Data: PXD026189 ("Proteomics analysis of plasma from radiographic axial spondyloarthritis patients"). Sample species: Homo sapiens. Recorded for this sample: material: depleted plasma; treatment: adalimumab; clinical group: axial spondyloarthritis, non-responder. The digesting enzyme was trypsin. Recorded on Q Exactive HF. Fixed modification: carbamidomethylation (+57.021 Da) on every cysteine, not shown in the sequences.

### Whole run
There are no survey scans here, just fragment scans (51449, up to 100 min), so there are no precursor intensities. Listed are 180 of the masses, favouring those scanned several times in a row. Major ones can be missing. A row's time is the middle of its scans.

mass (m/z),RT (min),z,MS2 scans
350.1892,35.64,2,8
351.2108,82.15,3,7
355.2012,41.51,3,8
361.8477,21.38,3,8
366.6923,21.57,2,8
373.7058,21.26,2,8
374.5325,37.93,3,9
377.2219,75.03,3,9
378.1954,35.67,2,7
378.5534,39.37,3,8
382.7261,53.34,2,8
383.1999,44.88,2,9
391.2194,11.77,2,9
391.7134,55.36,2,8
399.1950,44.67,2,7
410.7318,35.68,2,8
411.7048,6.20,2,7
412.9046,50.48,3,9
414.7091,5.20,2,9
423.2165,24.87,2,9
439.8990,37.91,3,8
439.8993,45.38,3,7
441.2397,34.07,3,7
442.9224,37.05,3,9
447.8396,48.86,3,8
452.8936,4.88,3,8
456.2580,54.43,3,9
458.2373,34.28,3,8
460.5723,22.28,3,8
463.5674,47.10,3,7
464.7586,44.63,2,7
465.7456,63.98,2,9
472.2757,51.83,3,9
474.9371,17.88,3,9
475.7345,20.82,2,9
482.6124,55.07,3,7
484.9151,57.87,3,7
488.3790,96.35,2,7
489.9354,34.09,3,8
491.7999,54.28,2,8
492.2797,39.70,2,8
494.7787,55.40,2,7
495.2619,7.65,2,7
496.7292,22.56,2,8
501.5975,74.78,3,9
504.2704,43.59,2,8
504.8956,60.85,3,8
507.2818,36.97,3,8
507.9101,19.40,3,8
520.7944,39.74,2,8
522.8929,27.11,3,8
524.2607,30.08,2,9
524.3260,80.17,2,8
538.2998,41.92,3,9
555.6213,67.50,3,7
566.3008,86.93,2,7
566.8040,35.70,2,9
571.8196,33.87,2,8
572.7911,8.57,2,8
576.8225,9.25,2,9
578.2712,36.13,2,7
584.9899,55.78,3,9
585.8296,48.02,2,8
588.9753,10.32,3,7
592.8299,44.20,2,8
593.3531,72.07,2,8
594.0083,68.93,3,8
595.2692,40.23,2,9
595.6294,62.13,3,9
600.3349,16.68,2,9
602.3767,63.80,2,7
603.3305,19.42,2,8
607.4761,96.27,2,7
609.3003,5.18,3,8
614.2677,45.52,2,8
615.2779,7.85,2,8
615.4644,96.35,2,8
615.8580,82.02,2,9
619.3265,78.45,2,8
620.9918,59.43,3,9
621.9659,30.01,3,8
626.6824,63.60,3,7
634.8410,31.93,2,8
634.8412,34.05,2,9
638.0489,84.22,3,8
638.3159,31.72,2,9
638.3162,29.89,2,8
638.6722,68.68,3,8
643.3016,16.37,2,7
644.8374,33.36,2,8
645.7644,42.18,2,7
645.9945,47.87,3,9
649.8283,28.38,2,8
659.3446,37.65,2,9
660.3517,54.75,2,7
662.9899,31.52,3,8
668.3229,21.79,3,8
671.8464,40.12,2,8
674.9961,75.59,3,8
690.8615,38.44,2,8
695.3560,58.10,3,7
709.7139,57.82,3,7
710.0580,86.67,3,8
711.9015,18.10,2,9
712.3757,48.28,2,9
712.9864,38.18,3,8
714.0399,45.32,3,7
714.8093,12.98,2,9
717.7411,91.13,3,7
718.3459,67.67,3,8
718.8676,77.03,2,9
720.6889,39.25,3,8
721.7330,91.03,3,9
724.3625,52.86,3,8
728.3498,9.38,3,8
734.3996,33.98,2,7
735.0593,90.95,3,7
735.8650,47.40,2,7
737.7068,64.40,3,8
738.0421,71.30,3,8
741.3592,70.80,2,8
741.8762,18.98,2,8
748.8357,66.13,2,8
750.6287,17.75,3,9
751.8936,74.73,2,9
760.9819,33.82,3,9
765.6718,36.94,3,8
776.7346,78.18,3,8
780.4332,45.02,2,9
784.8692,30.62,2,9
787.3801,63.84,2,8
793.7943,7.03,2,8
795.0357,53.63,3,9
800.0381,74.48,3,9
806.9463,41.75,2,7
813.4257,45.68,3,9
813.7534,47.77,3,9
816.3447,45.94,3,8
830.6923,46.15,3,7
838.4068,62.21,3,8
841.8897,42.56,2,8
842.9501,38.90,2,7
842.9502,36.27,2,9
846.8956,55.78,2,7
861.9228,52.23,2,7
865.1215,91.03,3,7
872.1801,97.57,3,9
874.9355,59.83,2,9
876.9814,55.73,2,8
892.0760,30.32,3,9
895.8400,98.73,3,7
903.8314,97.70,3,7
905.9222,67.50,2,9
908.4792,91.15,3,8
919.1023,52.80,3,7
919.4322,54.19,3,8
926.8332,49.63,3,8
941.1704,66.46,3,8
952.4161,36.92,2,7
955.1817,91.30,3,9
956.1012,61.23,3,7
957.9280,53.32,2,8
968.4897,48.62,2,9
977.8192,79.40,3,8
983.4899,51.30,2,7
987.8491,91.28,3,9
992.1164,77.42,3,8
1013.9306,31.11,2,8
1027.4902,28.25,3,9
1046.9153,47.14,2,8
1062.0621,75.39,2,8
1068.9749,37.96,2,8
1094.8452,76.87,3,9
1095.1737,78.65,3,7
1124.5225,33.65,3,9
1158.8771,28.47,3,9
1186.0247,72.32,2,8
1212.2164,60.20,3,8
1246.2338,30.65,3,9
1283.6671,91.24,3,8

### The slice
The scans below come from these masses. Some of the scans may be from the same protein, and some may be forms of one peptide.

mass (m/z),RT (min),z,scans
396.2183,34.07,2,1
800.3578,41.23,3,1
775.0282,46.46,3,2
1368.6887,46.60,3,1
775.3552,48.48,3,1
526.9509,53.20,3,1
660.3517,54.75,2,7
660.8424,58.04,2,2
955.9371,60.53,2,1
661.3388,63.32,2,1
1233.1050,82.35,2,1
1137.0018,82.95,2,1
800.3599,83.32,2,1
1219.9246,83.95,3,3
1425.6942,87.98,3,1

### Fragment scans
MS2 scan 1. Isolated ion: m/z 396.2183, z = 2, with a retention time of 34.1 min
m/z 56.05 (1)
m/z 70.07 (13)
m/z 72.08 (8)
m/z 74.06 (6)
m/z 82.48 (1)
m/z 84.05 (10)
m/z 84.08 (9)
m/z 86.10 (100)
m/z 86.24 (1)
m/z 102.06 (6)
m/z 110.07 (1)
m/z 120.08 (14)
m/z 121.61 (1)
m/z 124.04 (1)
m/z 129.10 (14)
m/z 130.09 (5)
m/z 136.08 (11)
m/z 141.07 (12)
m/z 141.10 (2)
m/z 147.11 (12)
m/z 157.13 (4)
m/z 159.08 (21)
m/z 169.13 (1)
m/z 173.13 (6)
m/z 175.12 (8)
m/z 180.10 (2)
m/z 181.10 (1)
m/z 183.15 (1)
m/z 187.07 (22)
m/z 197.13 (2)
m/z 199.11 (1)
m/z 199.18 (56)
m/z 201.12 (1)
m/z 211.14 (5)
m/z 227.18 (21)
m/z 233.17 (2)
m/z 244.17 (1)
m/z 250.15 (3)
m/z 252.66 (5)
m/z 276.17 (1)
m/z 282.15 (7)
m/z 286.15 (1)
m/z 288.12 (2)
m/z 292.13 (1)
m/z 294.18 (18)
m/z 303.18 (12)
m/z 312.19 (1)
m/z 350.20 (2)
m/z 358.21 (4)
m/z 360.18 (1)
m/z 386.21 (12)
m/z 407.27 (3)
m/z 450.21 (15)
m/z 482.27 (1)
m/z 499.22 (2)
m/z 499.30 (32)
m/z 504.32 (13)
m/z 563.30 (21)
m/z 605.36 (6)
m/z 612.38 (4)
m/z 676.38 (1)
Identified fragments:
y1	147.11
y2	294.18
y3	407.27
y4	504.32
y4++	252.66
y5	605.36
b2	187.07
b3	288.12
y1-H2O	129.10
y1-NH3	130.09
y2-H2O	276.17
a2	159.08
internal TP-H2O	181.10
internal PL-CO	183.15
internal TP	199.11
internal PL	211.14
internal TPL	312.19
internal PLF	358.21
imm(P)	70.07
imm(T)	74.06
imm(E-H2O)	84.05
imm(K-NH3)	84.08
imm(L/I)	86.10
imm(E)	102.06
imm(F)	120.08
Possible identities:
1. GETPLFK, 98%

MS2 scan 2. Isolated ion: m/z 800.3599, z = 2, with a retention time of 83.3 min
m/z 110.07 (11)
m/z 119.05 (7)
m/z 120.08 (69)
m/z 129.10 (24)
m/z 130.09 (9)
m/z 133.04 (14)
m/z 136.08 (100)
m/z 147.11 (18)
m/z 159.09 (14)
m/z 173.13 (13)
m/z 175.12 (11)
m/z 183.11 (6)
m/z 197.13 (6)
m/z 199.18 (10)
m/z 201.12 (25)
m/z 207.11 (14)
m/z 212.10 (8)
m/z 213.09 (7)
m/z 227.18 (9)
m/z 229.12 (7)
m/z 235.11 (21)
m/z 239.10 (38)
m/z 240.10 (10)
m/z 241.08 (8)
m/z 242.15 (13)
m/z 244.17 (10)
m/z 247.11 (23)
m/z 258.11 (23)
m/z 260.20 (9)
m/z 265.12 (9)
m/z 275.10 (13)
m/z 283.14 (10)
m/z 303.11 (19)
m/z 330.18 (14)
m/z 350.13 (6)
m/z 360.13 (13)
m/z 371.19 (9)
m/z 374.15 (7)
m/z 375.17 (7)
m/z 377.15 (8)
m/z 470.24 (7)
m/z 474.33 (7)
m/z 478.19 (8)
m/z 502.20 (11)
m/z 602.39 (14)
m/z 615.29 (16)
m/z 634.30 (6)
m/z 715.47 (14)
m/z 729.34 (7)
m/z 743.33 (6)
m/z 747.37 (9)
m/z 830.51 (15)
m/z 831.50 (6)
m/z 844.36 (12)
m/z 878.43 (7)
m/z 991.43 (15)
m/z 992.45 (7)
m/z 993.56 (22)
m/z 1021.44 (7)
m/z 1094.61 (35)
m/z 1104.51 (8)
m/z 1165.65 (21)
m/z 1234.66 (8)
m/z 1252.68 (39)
Identified fragments:
y2	239.10
b3	303.11
b4	374.15
b5	502.20
b6	615.29
b7	729.34
b8	844.36
b9	991.43
b10	1104.51
y3-H2O	350.13
y4-H2O	478.19
internal CAQ	360.13
internal LQE	371.19
internal NDF	377.15
imm(F)	120.08
imm(C(cam))	133.04
imm(Y)	136.08
Possible identities:
1. AACAQLNDFLQEYG, 99%

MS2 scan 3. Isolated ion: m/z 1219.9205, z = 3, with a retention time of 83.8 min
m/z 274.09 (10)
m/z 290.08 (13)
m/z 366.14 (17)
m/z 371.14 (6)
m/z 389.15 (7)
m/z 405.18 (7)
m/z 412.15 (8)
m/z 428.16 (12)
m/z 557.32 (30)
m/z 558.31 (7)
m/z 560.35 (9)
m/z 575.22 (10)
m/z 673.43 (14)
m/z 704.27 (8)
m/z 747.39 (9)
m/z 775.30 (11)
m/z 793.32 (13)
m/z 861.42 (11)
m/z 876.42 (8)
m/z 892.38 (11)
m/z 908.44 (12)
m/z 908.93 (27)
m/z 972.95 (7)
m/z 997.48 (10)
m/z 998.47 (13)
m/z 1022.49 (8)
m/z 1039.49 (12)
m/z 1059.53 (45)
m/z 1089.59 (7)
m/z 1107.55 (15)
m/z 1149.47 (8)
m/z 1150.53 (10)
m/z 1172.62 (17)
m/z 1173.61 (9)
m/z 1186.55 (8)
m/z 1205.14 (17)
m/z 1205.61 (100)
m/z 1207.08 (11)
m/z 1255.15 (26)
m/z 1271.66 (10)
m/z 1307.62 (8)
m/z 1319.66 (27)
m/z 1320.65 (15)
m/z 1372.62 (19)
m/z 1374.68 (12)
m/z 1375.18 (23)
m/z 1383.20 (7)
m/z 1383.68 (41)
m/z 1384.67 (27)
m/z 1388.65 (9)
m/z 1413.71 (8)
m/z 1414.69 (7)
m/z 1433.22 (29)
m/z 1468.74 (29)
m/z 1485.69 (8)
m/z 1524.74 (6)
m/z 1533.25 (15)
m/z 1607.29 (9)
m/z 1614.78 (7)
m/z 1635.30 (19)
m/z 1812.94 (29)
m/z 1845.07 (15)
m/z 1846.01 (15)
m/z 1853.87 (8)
Identified fragments:
y4	557.32
y7	997.48
y10	1388.65
y15++	908.44
y16++	972.95
y17++	1022.49
y19++	1107.55
y21++	1205.61
y22++	1255.15
y23++	1319.66
y24++	1383.68
y25++	1433.22
y26++	1468.74
y27++	1533.25
y29++	1635.30
b2	290.08
b3	389.15
b7	793.32
b8	892.38
b10	1149.47
b15	1614.78
y24-H2O++	1374.68
y24-NH3++	1375.18
y27-NH3++	1524.74
b3-H2O	371.14
b4-H2O	428.16
b5-H2O	575.22
b6-H2O	704.27
b7-H2O	775.30
internal GFEA	405.18
Possible identities:
1. ECVGFEAVQEVPVGLVQ(+0.98)PASATLYDYYNPERR, 70%
2. ECVGFEAVQEVPVGLVQPASATLYDYYN(+0.98)PERR, 15%
The site of the modification is ambiguous.

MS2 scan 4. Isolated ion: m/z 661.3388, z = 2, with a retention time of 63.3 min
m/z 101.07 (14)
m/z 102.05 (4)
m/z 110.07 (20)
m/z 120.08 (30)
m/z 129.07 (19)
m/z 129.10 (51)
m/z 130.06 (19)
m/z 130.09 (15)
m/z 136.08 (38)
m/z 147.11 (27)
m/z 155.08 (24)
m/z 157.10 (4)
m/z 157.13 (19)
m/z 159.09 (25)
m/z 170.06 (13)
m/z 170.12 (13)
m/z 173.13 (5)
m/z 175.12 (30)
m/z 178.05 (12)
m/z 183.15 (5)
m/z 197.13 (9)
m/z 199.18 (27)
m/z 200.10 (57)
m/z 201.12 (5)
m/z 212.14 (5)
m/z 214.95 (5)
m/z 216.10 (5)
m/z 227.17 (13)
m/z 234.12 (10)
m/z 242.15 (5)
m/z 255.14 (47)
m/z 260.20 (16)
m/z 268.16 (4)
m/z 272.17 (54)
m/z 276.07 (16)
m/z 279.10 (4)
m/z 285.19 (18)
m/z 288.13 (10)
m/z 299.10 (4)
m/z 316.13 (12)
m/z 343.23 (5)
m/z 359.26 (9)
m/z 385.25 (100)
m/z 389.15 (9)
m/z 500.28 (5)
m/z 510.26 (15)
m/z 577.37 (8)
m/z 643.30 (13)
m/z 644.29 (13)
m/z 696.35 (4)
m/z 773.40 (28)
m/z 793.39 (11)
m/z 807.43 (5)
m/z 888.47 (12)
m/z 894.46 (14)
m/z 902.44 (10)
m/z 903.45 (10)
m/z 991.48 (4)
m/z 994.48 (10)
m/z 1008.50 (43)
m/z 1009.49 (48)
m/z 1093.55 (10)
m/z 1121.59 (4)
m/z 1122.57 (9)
Identified fragments:
y1	147.11
y2	260.20
y3	359.26
y5	577.37
y7	807.43
y8	894.46
y9	1009.49
y10	1122.57
b2	129.07
b3	200.10
y1-H2O	129.10
y1-NH3	130.09
y9-H2O	991.48
a2	101.07
internal GAL	242.15
imm(F)	120.08
Possible identities:
1. AGALN(+0.98)SN(+0.98)DAFVLK, 60%
2. AGALNSN(+0.98)DAFVLK at M+1, 35%
Deamidation and a 13C precursor both add about 1 Da.

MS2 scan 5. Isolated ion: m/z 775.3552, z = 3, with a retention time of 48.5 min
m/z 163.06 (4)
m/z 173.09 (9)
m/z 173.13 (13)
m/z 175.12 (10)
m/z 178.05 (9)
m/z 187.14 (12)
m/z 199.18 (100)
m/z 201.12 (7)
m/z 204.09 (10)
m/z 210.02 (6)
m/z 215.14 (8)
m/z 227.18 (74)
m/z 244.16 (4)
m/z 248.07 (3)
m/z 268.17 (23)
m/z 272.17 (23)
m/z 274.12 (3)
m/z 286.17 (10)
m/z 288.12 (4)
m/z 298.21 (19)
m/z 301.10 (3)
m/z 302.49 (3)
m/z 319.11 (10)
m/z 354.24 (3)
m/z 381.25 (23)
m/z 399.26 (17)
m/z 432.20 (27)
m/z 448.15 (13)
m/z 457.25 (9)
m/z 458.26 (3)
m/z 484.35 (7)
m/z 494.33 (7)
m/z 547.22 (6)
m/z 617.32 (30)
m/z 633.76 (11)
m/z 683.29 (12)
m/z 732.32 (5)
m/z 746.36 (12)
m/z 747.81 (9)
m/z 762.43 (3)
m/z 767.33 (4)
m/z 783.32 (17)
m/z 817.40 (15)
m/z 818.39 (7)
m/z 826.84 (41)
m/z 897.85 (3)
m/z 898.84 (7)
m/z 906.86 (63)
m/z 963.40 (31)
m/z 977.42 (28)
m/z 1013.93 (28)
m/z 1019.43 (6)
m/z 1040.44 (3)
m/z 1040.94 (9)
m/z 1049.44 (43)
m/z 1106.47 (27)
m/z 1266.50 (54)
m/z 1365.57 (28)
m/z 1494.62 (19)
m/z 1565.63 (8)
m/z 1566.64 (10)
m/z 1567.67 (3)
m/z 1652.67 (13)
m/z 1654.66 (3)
Identified fragments:
y1	175.12
y2	272.17
y3	432.20
y5	617.32
y6	746.36
y7	817.40
y8	977.42
y9	1106.47
y10	1266.50
y10++	633.76
y11	1365.57
y11++	683.29
y12	1494.62
y12++	747.81
y13	1565.63
y13++	783.32
y14	1652.67
y14++	826.84
y15++	906.86
y16++	963.40
y17++	1013.93
y18++	1049.44
b2	227.18
b3	298.21
b4	399.26
y15-H2O++	897.85
y18-H2O++	1040.44
y18-NH3++	1040.94
b4-H2O	381.25
b5-H2O	494.33
a2	199.18
internal AT	173.09
internal TL-CO	187.14
internal TL	215.14
internal CS	248.07
internal LAT-H2O	268.17
internal LC	274.12
internal LAT	286.17
internal SAE	288.12
internal CSA-H2O	301.10
internal CSA	319.11
internal CSAE	448.15
y13 isotope	1566.64
Possible identities:
1. LLATLCSAEVCQ(+0.98)CAEGKCPR, 99%

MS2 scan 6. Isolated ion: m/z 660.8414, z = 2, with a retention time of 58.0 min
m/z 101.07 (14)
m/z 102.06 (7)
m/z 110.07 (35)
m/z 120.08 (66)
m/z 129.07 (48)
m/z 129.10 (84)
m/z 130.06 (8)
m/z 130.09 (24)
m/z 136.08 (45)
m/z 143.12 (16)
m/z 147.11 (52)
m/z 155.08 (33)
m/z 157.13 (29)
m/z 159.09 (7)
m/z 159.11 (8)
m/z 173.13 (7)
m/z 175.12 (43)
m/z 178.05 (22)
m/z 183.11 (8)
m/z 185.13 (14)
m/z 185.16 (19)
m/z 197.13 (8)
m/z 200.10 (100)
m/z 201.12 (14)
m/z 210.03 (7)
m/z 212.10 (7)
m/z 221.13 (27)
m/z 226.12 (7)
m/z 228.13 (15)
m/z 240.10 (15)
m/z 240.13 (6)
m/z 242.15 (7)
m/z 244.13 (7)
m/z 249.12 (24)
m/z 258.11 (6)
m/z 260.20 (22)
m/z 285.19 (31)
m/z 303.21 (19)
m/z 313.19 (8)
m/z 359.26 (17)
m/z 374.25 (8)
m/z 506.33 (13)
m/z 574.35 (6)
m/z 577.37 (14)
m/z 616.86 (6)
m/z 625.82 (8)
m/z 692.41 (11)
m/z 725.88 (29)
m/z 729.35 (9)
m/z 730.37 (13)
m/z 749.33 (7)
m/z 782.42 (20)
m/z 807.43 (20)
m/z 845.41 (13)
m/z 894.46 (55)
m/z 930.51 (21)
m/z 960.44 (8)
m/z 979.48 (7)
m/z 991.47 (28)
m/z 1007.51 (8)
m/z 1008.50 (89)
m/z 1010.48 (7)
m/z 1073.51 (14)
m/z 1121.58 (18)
Identified fragments:
y1	147.11
y2	260.20
y3	359.26
y4	506.33
y5	577.37
y7	807.43
y8	894.46
y9	1008.50
y10	1121.58
b2	129.07
b3	200.10
b4	313.19
y1-H2O	129.10
y1-NH3	130.09
y9-NH3	991.47
a2	101.07
a4	285.19
internal AL-CO	157.13
internal AL	185.13
internal LN	228.13
internal GAL	242.15
imm(F)	120.08
Possible identities:
1. AGALNSN(+0.98)DAFVLK, 98%

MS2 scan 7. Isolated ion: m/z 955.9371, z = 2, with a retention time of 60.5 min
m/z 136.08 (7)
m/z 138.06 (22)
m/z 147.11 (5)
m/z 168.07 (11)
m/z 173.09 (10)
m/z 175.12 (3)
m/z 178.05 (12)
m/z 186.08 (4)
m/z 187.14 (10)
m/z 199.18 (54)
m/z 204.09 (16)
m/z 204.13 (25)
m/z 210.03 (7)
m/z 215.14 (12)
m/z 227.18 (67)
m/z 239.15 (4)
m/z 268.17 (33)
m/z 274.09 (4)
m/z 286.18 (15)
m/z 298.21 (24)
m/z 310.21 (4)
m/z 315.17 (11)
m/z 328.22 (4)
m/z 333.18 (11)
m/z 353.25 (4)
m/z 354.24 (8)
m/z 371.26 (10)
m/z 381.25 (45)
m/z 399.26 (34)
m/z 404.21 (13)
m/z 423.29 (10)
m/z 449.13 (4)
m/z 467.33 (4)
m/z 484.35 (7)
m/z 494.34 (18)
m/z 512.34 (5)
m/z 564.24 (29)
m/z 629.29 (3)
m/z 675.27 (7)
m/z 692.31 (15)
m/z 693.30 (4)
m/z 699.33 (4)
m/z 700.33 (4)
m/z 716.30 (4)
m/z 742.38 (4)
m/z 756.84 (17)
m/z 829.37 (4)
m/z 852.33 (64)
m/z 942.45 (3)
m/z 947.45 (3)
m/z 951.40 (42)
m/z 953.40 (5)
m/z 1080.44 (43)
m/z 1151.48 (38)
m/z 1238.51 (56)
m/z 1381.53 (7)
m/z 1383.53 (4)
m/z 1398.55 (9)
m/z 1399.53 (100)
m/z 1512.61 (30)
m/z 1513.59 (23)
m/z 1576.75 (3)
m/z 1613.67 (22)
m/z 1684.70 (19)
Identified fragments: no assignments
Possible identities: none found

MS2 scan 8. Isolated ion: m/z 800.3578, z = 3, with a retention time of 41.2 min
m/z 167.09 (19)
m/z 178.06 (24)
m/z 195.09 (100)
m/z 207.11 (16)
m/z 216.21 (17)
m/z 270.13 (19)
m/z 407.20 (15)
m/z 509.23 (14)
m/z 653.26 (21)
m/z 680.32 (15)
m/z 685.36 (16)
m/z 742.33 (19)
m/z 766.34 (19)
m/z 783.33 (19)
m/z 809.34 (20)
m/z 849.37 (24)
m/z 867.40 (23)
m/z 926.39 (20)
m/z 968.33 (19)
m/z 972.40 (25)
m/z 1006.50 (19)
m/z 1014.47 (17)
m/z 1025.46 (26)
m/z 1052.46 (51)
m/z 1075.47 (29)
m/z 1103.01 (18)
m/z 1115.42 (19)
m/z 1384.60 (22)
Identified fragments: no assignments
Possible identities: no reliable match

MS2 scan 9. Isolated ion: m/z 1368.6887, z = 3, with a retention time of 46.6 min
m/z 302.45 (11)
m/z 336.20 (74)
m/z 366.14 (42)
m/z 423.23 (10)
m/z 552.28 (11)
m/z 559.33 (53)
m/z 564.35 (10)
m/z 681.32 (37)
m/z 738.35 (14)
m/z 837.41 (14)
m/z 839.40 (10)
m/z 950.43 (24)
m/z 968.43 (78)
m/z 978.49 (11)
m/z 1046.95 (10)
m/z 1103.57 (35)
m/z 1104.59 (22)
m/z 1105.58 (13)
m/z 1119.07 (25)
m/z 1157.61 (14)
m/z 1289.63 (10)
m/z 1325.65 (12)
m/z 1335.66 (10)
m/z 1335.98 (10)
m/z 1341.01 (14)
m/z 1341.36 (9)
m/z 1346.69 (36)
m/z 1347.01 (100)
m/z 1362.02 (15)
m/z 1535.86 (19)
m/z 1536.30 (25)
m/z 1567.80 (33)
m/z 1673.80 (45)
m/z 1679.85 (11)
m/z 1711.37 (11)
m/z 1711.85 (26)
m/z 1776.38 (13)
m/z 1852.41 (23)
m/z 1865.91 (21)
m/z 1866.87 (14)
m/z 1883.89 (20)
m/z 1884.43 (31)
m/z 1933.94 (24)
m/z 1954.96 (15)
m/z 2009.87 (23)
Identified fragments:
y5	559.33
y10	1103.57
y16	1673.80
y16++	837.41
y19	1954.96
y22++	1119.07
y33++	1711.85
y34++	1776.38
y36++	1884.43
y37++	1933.94
y37+++	1289.63
b3	336.20
b4	423.23
b5	552.28
b6	681.32
b7	738.35
b8	839.40
b9	968.43
b17	1866.87
y33-CH4SO++	1679.85
y36-CH4SO++	1852.41
parent-CH4SO+++	1347.01
Possible identities:
1. VHVSEEGTEPEAM(+15.99)LQ(+0.98)VLGPKPALPAGTEDTAKEDAANRK at M+1, 45%
2. VHVSEEGTEPEAM(+15.99)LQVLGPKPALPAGTEDTAKEDAANRK at M+2, 40%
Deamidation and a 13C precursor both add about 1 Da.

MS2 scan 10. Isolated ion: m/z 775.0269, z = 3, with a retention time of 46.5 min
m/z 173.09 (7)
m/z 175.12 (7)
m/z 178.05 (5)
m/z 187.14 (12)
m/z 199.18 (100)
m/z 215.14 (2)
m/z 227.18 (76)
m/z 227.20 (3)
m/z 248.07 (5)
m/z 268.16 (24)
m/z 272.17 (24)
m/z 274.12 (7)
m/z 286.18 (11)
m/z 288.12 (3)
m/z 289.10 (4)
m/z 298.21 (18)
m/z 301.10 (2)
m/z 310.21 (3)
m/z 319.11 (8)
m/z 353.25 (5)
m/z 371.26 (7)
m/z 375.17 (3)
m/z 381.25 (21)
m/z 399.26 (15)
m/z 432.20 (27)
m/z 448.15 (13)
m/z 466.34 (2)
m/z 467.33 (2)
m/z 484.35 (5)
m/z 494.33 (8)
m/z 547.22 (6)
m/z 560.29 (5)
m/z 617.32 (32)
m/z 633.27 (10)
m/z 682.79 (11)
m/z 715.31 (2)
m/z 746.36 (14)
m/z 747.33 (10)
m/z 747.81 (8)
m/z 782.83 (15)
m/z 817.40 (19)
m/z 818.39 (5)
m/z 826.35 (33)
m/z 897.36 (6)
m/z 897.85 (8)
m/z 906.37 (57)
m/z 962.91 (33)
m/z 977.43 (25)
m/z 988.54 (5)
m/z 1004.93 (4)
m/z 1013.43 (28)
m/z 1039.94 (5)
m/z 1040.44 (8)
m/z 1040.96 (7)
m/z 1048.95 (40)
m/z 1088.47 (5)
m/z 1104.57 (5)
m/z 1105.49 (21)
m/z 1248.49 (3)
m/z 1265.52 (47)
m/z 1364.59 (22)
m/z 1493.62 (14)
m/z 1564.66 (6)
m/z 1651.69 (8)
Relative to scan 5, this peptide measures about 0.98 Da lighter. The peaks in common include scan 5's b4, y1, y2, y3, y5, y6, y7 and y8. Shifted by that mass, divided by the ion's charge: that scan's y9 to 1105.49, y10 to 1265.52, y10++ to 633.27, y11 to 1364.59, y11++ to 682.79.
Identified fragments:
y1	175.12
y2	272.17
y3	432.20
y4	560.29
y5	617.32
y6	746.36
y7	817.40
y8	977.43
y9	1105.49
y10	1265.52
y10++	633.27
y11	1364.59
y11++	682.79
y12	1493.62
y13	1564.66
y13++	782.83
y14	1651.69
y14++	826.35
y15++	906.37
y16++	962.91
y17++	1013.43
y18++	1048.95
b2	227.18
b3	298.21
b4	399.26
y9-NH3	1088.47
y10-NH3	1248.49
y15-H2O++	897.36
y15-NH3++	897.85
y18-H2O++	1039.94
y18-NH3++	1040.44
b4-H2O	381.25
b5-H2O	494.33
a2	199.18
a4	371.26
internal AT	173.09
internal TL-CO	187.14
internal TL	215.14
internal CS	248.07
internal LAT-H2O	268.16
internal LC	274.12
internal LAT	286.18
internal SAE	288.12
internal CQ	289.10
internal CSA-H2O	301.10
internal CSA	319.11
internal TLC	375.17
internal CSAE	448.15
Possible identities:
1. LLATLCSAEVCQCAEGKCPR, 99%

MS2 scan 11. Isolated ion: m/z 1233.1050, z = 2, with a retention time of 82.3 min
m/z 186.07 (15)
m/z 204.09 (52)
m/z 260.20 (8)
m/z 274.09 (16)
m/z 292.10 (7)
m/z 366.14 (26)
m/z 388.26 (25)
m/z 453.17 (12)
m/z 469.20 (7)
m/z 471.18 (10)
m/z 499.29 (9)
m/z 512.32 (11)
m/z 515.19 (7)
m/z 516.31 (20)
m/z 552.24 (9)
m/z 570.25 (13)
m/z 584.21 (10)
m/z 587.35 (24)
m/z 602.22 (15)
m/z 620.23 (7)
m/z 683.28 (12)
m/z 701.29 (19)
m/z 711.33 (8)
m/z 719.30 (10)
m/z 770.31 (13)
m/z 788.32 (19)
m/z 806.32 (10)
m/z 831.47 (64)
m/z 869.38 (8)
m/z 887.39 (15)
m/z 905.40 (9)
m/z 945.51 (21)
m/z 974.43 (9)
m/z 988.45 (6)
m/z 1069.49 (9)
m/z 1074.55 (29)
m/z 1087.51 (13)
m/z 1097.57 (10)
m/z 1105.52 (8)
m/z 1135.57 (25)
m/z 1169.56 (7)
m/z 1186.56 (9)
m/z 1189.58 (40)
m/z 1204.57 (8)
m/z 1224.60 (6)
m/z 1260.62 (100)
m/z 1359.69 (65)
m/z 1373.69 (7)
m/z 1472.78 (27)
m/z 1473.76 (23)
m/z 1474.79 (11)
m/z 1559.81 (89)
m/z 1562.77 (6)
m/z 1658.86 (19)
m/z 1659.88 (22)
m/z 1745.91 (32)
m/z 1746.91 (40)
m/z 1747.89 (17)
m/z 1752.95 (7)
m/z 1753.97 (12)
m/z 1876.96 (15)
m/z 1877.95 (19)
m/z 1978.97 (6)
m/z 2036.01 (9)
Identified fragments:
y2	260.20
y4	388.26
y5	516.31
y6	587.35
y8	831.47
y9	945.51
y10	1074.55
y11	1189.58
y12	1260.62
y13	1359.69
y14	1472.78
y15	1559.81
y16	1658.86
y17	1745.91
y18	1876.96
b8	719.30
b9	806.32
b10	905.40
b12	1105.52
b13	1204.57
y5-NH3	499.29
b6-H2O	469.20
b7-H2O	570.25
b8-H2O	701.29
b9-H2O	788.32
b10-H2O	887.39
b11-H2O	974.43
b12-H2O	1087.51
b13-H2O	1186.56
y17 isotope	1746.91
y18 isotope	1877.95
Possible identities:
1. VSN(+0.98)GAGTMSVSLVADENPFAQGALK at M+1, 90%

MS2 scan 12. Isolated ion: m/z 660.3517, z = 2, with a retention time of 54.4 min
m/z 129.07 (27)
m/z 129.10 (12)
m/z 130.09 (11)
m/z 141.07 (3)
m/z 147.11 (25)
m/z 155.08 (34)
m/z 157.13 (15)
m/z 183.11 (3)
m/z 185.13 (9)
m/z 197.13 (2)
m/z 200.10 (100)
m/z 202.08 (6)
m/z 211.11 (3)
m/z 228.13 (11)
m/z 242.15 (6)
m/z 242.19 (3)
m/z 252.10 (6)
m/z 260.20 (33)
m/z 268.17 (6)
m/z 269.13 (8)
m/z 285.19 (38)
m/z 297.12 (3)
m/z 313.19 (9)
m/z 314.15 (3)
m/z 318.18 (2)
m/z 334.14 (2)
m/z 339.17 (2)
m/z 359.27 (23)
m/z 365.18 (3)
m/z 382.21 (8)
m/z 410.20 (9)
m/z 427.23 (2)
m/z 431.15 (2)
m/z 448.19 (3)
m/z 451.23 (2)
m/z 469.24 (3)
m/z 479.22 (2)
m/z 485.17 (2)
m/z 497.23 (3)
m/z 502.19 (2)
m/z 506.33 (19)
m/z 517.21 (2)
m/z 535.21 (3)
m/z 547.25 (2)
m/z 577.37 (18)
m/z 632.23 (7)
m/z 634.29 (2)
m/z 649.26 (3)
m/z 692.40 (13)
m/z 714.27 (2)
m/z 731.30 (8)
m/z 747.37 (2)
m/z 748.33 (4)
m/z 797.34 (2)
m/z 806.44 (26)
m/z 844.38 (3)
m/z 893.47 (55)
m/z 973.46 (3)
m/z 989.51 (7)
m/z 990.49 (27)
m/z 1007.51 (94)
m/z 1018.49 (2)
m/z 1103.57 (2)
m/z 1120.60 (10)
Relative to scan 6, this peptide measures about 0.98 Da lighter. Shared peaks include that scan's b2, b3, b4, y1, y2, y3, y4 and y5. Moved by the same mass: scan 6's y7 to 806.44, y8 to 893.47, y9 to 1007.51, y10 to 1120.60.
Identified fragments:
y1	147.11
y2	260.20
y3	359.27
y4	506.33
y5	577.37
y6	692.40
y7	806.44
y8	893.47
y9	1007.51
y10	1120.60
b2	129.07
b3	200.10
b4	313.19
b5	427.23
y1-H2O	129.10
y1-NH3	130.09
y2-H2O	242.19
y9-H2O	989.51
y9-NH3	990.49
y10-NH3	1103.57
b5-NH3	410.20
b6-NH3	497.23
b9-NH3	797.34
a4	285.19
internal AL-CO	157.13
internal AL	185.13
internal NS	202.08
internal LN	228.13
internal GAL	242.15
internal AFV	318.18
internal DAF	334.14
internal NSND	431.15
internal NDAF	448.19
Possible identities:
1. AGALNSNDAFVLK, 99%

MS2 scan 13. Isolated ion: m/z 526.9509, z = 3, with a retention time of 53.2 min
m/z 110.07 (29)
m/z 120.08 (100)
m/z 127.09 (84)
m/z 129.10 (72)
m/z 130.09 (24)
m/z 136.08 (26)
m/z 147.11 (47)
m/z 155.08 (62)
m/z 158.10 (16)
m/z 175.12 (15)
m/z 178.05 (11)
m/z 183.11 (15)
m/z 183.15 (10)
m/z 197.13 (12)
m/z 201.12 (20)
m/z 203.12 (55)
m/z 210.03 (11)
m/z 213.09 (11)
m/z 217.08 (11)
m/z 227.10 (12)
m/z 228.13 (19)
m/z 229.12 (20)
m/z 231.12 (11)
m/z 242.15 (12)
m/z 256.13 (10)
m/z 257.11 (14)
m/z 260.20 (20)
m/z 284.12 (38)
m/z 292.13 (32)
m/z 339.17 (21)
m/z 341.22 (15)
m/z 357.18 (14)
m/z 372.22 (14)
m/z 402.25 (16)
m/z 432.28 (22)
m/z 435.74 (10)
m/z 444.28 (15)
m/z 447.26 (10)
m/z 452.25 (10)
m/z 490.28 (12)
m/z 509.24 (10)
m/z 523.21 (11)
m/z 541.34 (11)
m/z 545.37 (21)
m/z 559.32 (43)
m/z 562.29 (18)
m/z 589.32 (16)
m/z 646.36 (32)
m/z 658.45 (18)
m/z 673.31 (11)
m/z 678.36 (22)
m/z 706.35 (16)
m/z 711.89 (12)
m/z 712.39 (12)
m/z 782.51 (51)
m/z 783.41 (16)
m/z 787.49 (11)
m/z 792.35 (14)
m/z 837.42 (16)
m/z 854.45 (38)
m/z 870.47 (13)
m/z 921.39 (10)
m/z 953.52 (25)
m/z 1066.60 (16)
Identified fragments:
y1	147.11
y2	260.20
y4	432.28
y5	545.37
y6	658.45
y7	787.49
b5	523.21
b8	792.35
b9	921.39
y1-H2O	129.10
y1-NH3	130.09
imm(H)	110.07
Possible identities:
1. AGPHCPTAQ(+0.98)LIATLK, 98%

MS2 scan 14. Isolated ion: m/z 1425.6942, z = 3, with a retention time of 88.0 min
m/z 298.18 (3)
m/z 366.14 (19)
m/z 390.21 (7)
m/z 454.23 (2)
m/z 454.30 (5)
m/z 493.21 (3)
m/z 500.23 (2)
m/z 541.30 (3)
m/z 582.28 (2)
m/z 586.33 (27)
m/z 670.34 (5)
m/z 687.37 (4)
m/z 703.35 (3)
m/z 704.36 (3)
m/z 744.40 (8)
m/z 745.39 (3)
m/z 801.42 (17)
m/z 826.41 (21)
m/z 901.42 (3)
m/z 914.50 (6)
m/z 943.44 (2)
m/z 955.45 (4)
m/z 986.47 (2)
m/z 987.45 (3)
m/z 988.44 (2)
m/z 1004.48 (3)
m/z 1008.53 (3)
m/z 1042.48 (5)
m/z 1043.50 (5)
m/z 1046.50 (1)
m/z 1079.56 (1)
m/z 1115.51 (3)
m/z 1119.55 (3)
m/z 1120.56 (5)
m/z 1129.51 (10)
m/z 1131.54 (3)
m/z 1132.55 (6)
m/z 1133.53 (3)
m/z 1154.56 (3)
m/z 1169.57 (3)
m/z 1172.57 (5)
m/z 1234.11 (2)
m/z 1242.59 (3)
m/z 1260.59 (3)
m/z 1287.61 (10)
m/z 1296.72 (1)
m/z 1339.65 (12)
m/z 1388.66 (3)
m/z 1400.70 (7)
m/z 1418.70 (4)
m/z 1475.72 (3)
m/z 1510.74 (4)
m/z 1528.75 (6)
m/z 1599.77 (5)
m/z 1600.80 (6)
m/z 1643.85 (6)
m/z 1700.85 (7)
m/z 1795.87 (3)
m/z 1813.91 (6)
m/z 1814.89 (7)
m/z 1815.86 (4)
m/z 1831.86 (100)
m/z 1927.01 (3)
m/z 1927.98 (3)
Identified fragments:
y3	390.21
y5	586.33
y6	687.37
y7	744.40
y8	801.42
y9	914.50
y11	1172.57
y12	1287.61
y13	1400.70
y14	1528.75
y15	1599.77
y16	1700.85
y17	1813.91
y18	1927.01
b5	541.30
b6	704.36
b8	1004.48
b9	1132.55
b11	1260.59
b12	1388.66
y11-H2O	1154.56
y14-H2O	1510.74
b8-H2O	986.47
b8-NH3	987.45
b9-NH3	1115.51
b11-H2O	1242.59
internal TPV	298.18
Possible identities:
1. QGQ(+0.98)IIYNWQGAQSTQ(+0.98)DEVAASAILTAQLDEELGGTPVQSR, 40%
2. Q(+0.98)GQIIYNWQGAQSTQDEVAASAILTAQLDEELGGTPVQSR at M+1, 30%
3. Q(+0.98)GQIIYNWQGAQSTQ(+0.98)DEVAASAILTAQLDEELGGTPVQSR, 20%

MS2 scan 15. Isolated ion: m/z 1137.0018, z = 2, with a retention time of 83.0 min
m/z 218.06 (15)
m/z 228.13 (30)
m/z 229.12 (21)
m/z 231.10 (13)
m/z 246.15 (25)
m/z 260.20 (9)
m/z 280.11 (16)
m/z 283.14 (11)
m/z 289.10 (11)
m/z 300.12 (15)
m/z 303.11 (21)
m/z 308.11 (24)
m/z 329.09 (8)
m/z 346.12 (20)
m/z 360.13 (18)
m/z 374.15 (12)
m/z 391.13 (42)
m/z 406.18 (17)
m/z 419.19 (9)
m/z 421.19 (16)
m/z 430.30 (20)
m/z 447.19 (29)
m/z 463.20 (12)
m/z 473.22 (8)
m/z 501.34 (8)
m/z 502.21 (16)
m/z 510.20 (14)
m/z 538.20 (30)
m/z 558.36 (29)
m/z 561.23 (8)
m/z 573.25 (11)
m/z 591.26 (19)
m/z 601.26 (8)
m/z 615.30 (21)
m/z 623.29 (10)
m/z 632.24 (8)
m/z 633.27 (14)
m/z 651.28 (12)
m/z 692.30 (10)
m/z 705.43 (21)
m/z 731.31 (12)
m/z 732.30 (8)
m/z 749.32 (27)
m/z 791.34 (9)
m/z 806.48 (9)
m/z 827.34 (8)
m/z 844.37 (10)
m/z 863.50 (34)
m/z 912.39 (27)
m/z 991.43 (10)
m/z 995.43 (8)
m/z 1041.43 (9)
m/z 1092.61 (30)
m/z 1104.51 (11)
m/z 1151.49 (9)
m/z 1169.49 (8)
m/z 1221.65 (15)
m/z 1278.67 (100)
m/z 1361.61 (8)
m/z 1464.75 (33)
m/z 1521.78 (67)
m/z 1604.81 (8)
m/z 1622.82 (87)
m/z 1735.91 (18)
Against scan 2, this peptide measures about 673.28 Da heavier. Recurring here: that scan's b3, b4, b5, b6, b8, b9 and b10. Shifted by that mass: scan 2's y2 to 912.39 (y8 here).
Identified fragments:
y2	246.15
y3	406.18
y4	463.20
y5	591.26
y6	692.30
y7	749.32
y8	912.39
y9	1041.43
y10	1169.49
b3	303.11
b4	374.15
b5	502.21
b6	615.30
b8	844.37
b9	991.43
b10	1104.51
b12	1361.61
y2-H2O	228.13
y2-NH3	229.12
y7-H2O	731.31
y7-NH3	732.30
b8-NH3	827.34
internal QGC	346.12
internal CAQ	360.13
internal CAQL	473.22
Possible identities:
1. AACAQLNDFLQEYGTQGCQV, 99%

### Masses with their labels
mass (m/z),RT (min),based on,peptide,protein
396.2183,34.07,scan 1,GETPLFK,GSN (or a close relative)
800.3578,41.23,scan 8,no label,-
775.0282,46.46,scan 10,LLATLCSAEVCQCAEGKCPR,C4A (or a close relative)
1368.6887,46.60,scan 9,VHVSEEGTEPEAM(+15.99)LQ(+0.98)VLGPKPALPAGTEDTAKEDAANRK at M+1 (uncertain),GSN
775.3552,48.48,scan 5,LLATLCSAEVCQ(+0.98)CAEGKCPR,C4A (or a close relative)
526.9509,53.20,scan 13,AGPHCPTAQ(+0.98)LIATLK,PF4 (or a close relative)
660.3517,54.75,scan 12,AGALNSNDAFVLK,GSN
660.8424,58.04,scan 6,AGALNSN(+0.98)DAFVLK,GSN
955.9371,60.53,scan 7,no label,-
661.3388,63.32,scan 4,AGALN(+0.98)SN(+0.98)DAFVLK (uncertain),GSN
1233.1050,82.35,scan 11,VSN(+0.98)GAGTMSVSLVADENPFAQGALK at M+1,GSN
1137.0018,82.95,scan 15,AACAQLNDFLQEYGTQGCQV,C4A (or a close relative)
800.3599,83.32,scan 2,AACAQLNDFLQEYG,C4A (or a close relative)
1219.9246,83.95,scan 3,ECVGFEAVQEVPVGLVQ(+0.98)PASATLYDYYNPERR (site uncertain),C4A (or a close relative)
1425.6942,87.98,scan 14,QGQ(+0.98)IIYNWQGAQSTQ(+0.98)DEVAASAILTAQLDEELGGTPVQSR (modification uncertain),GSN

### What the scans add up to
- Scans 1, 4, 6, 9, 11, 12 and 14: 5 peptides of Gelsolin (GSN, P06396). These scans cover residues 258-296, 303-327, 384-390, 486-525 and 585-597 of its 782 residues. 1 of the peptides could also come from a close relative.
- Scans 2, 3, 5, 10 and 15: 4 peptides of Complement C4-A (C4A, P0C0L4). These scans cover residues 1534-1565, 1578-1597 and 1725-1744 of its 1744 residues. Each could also come from a close relative.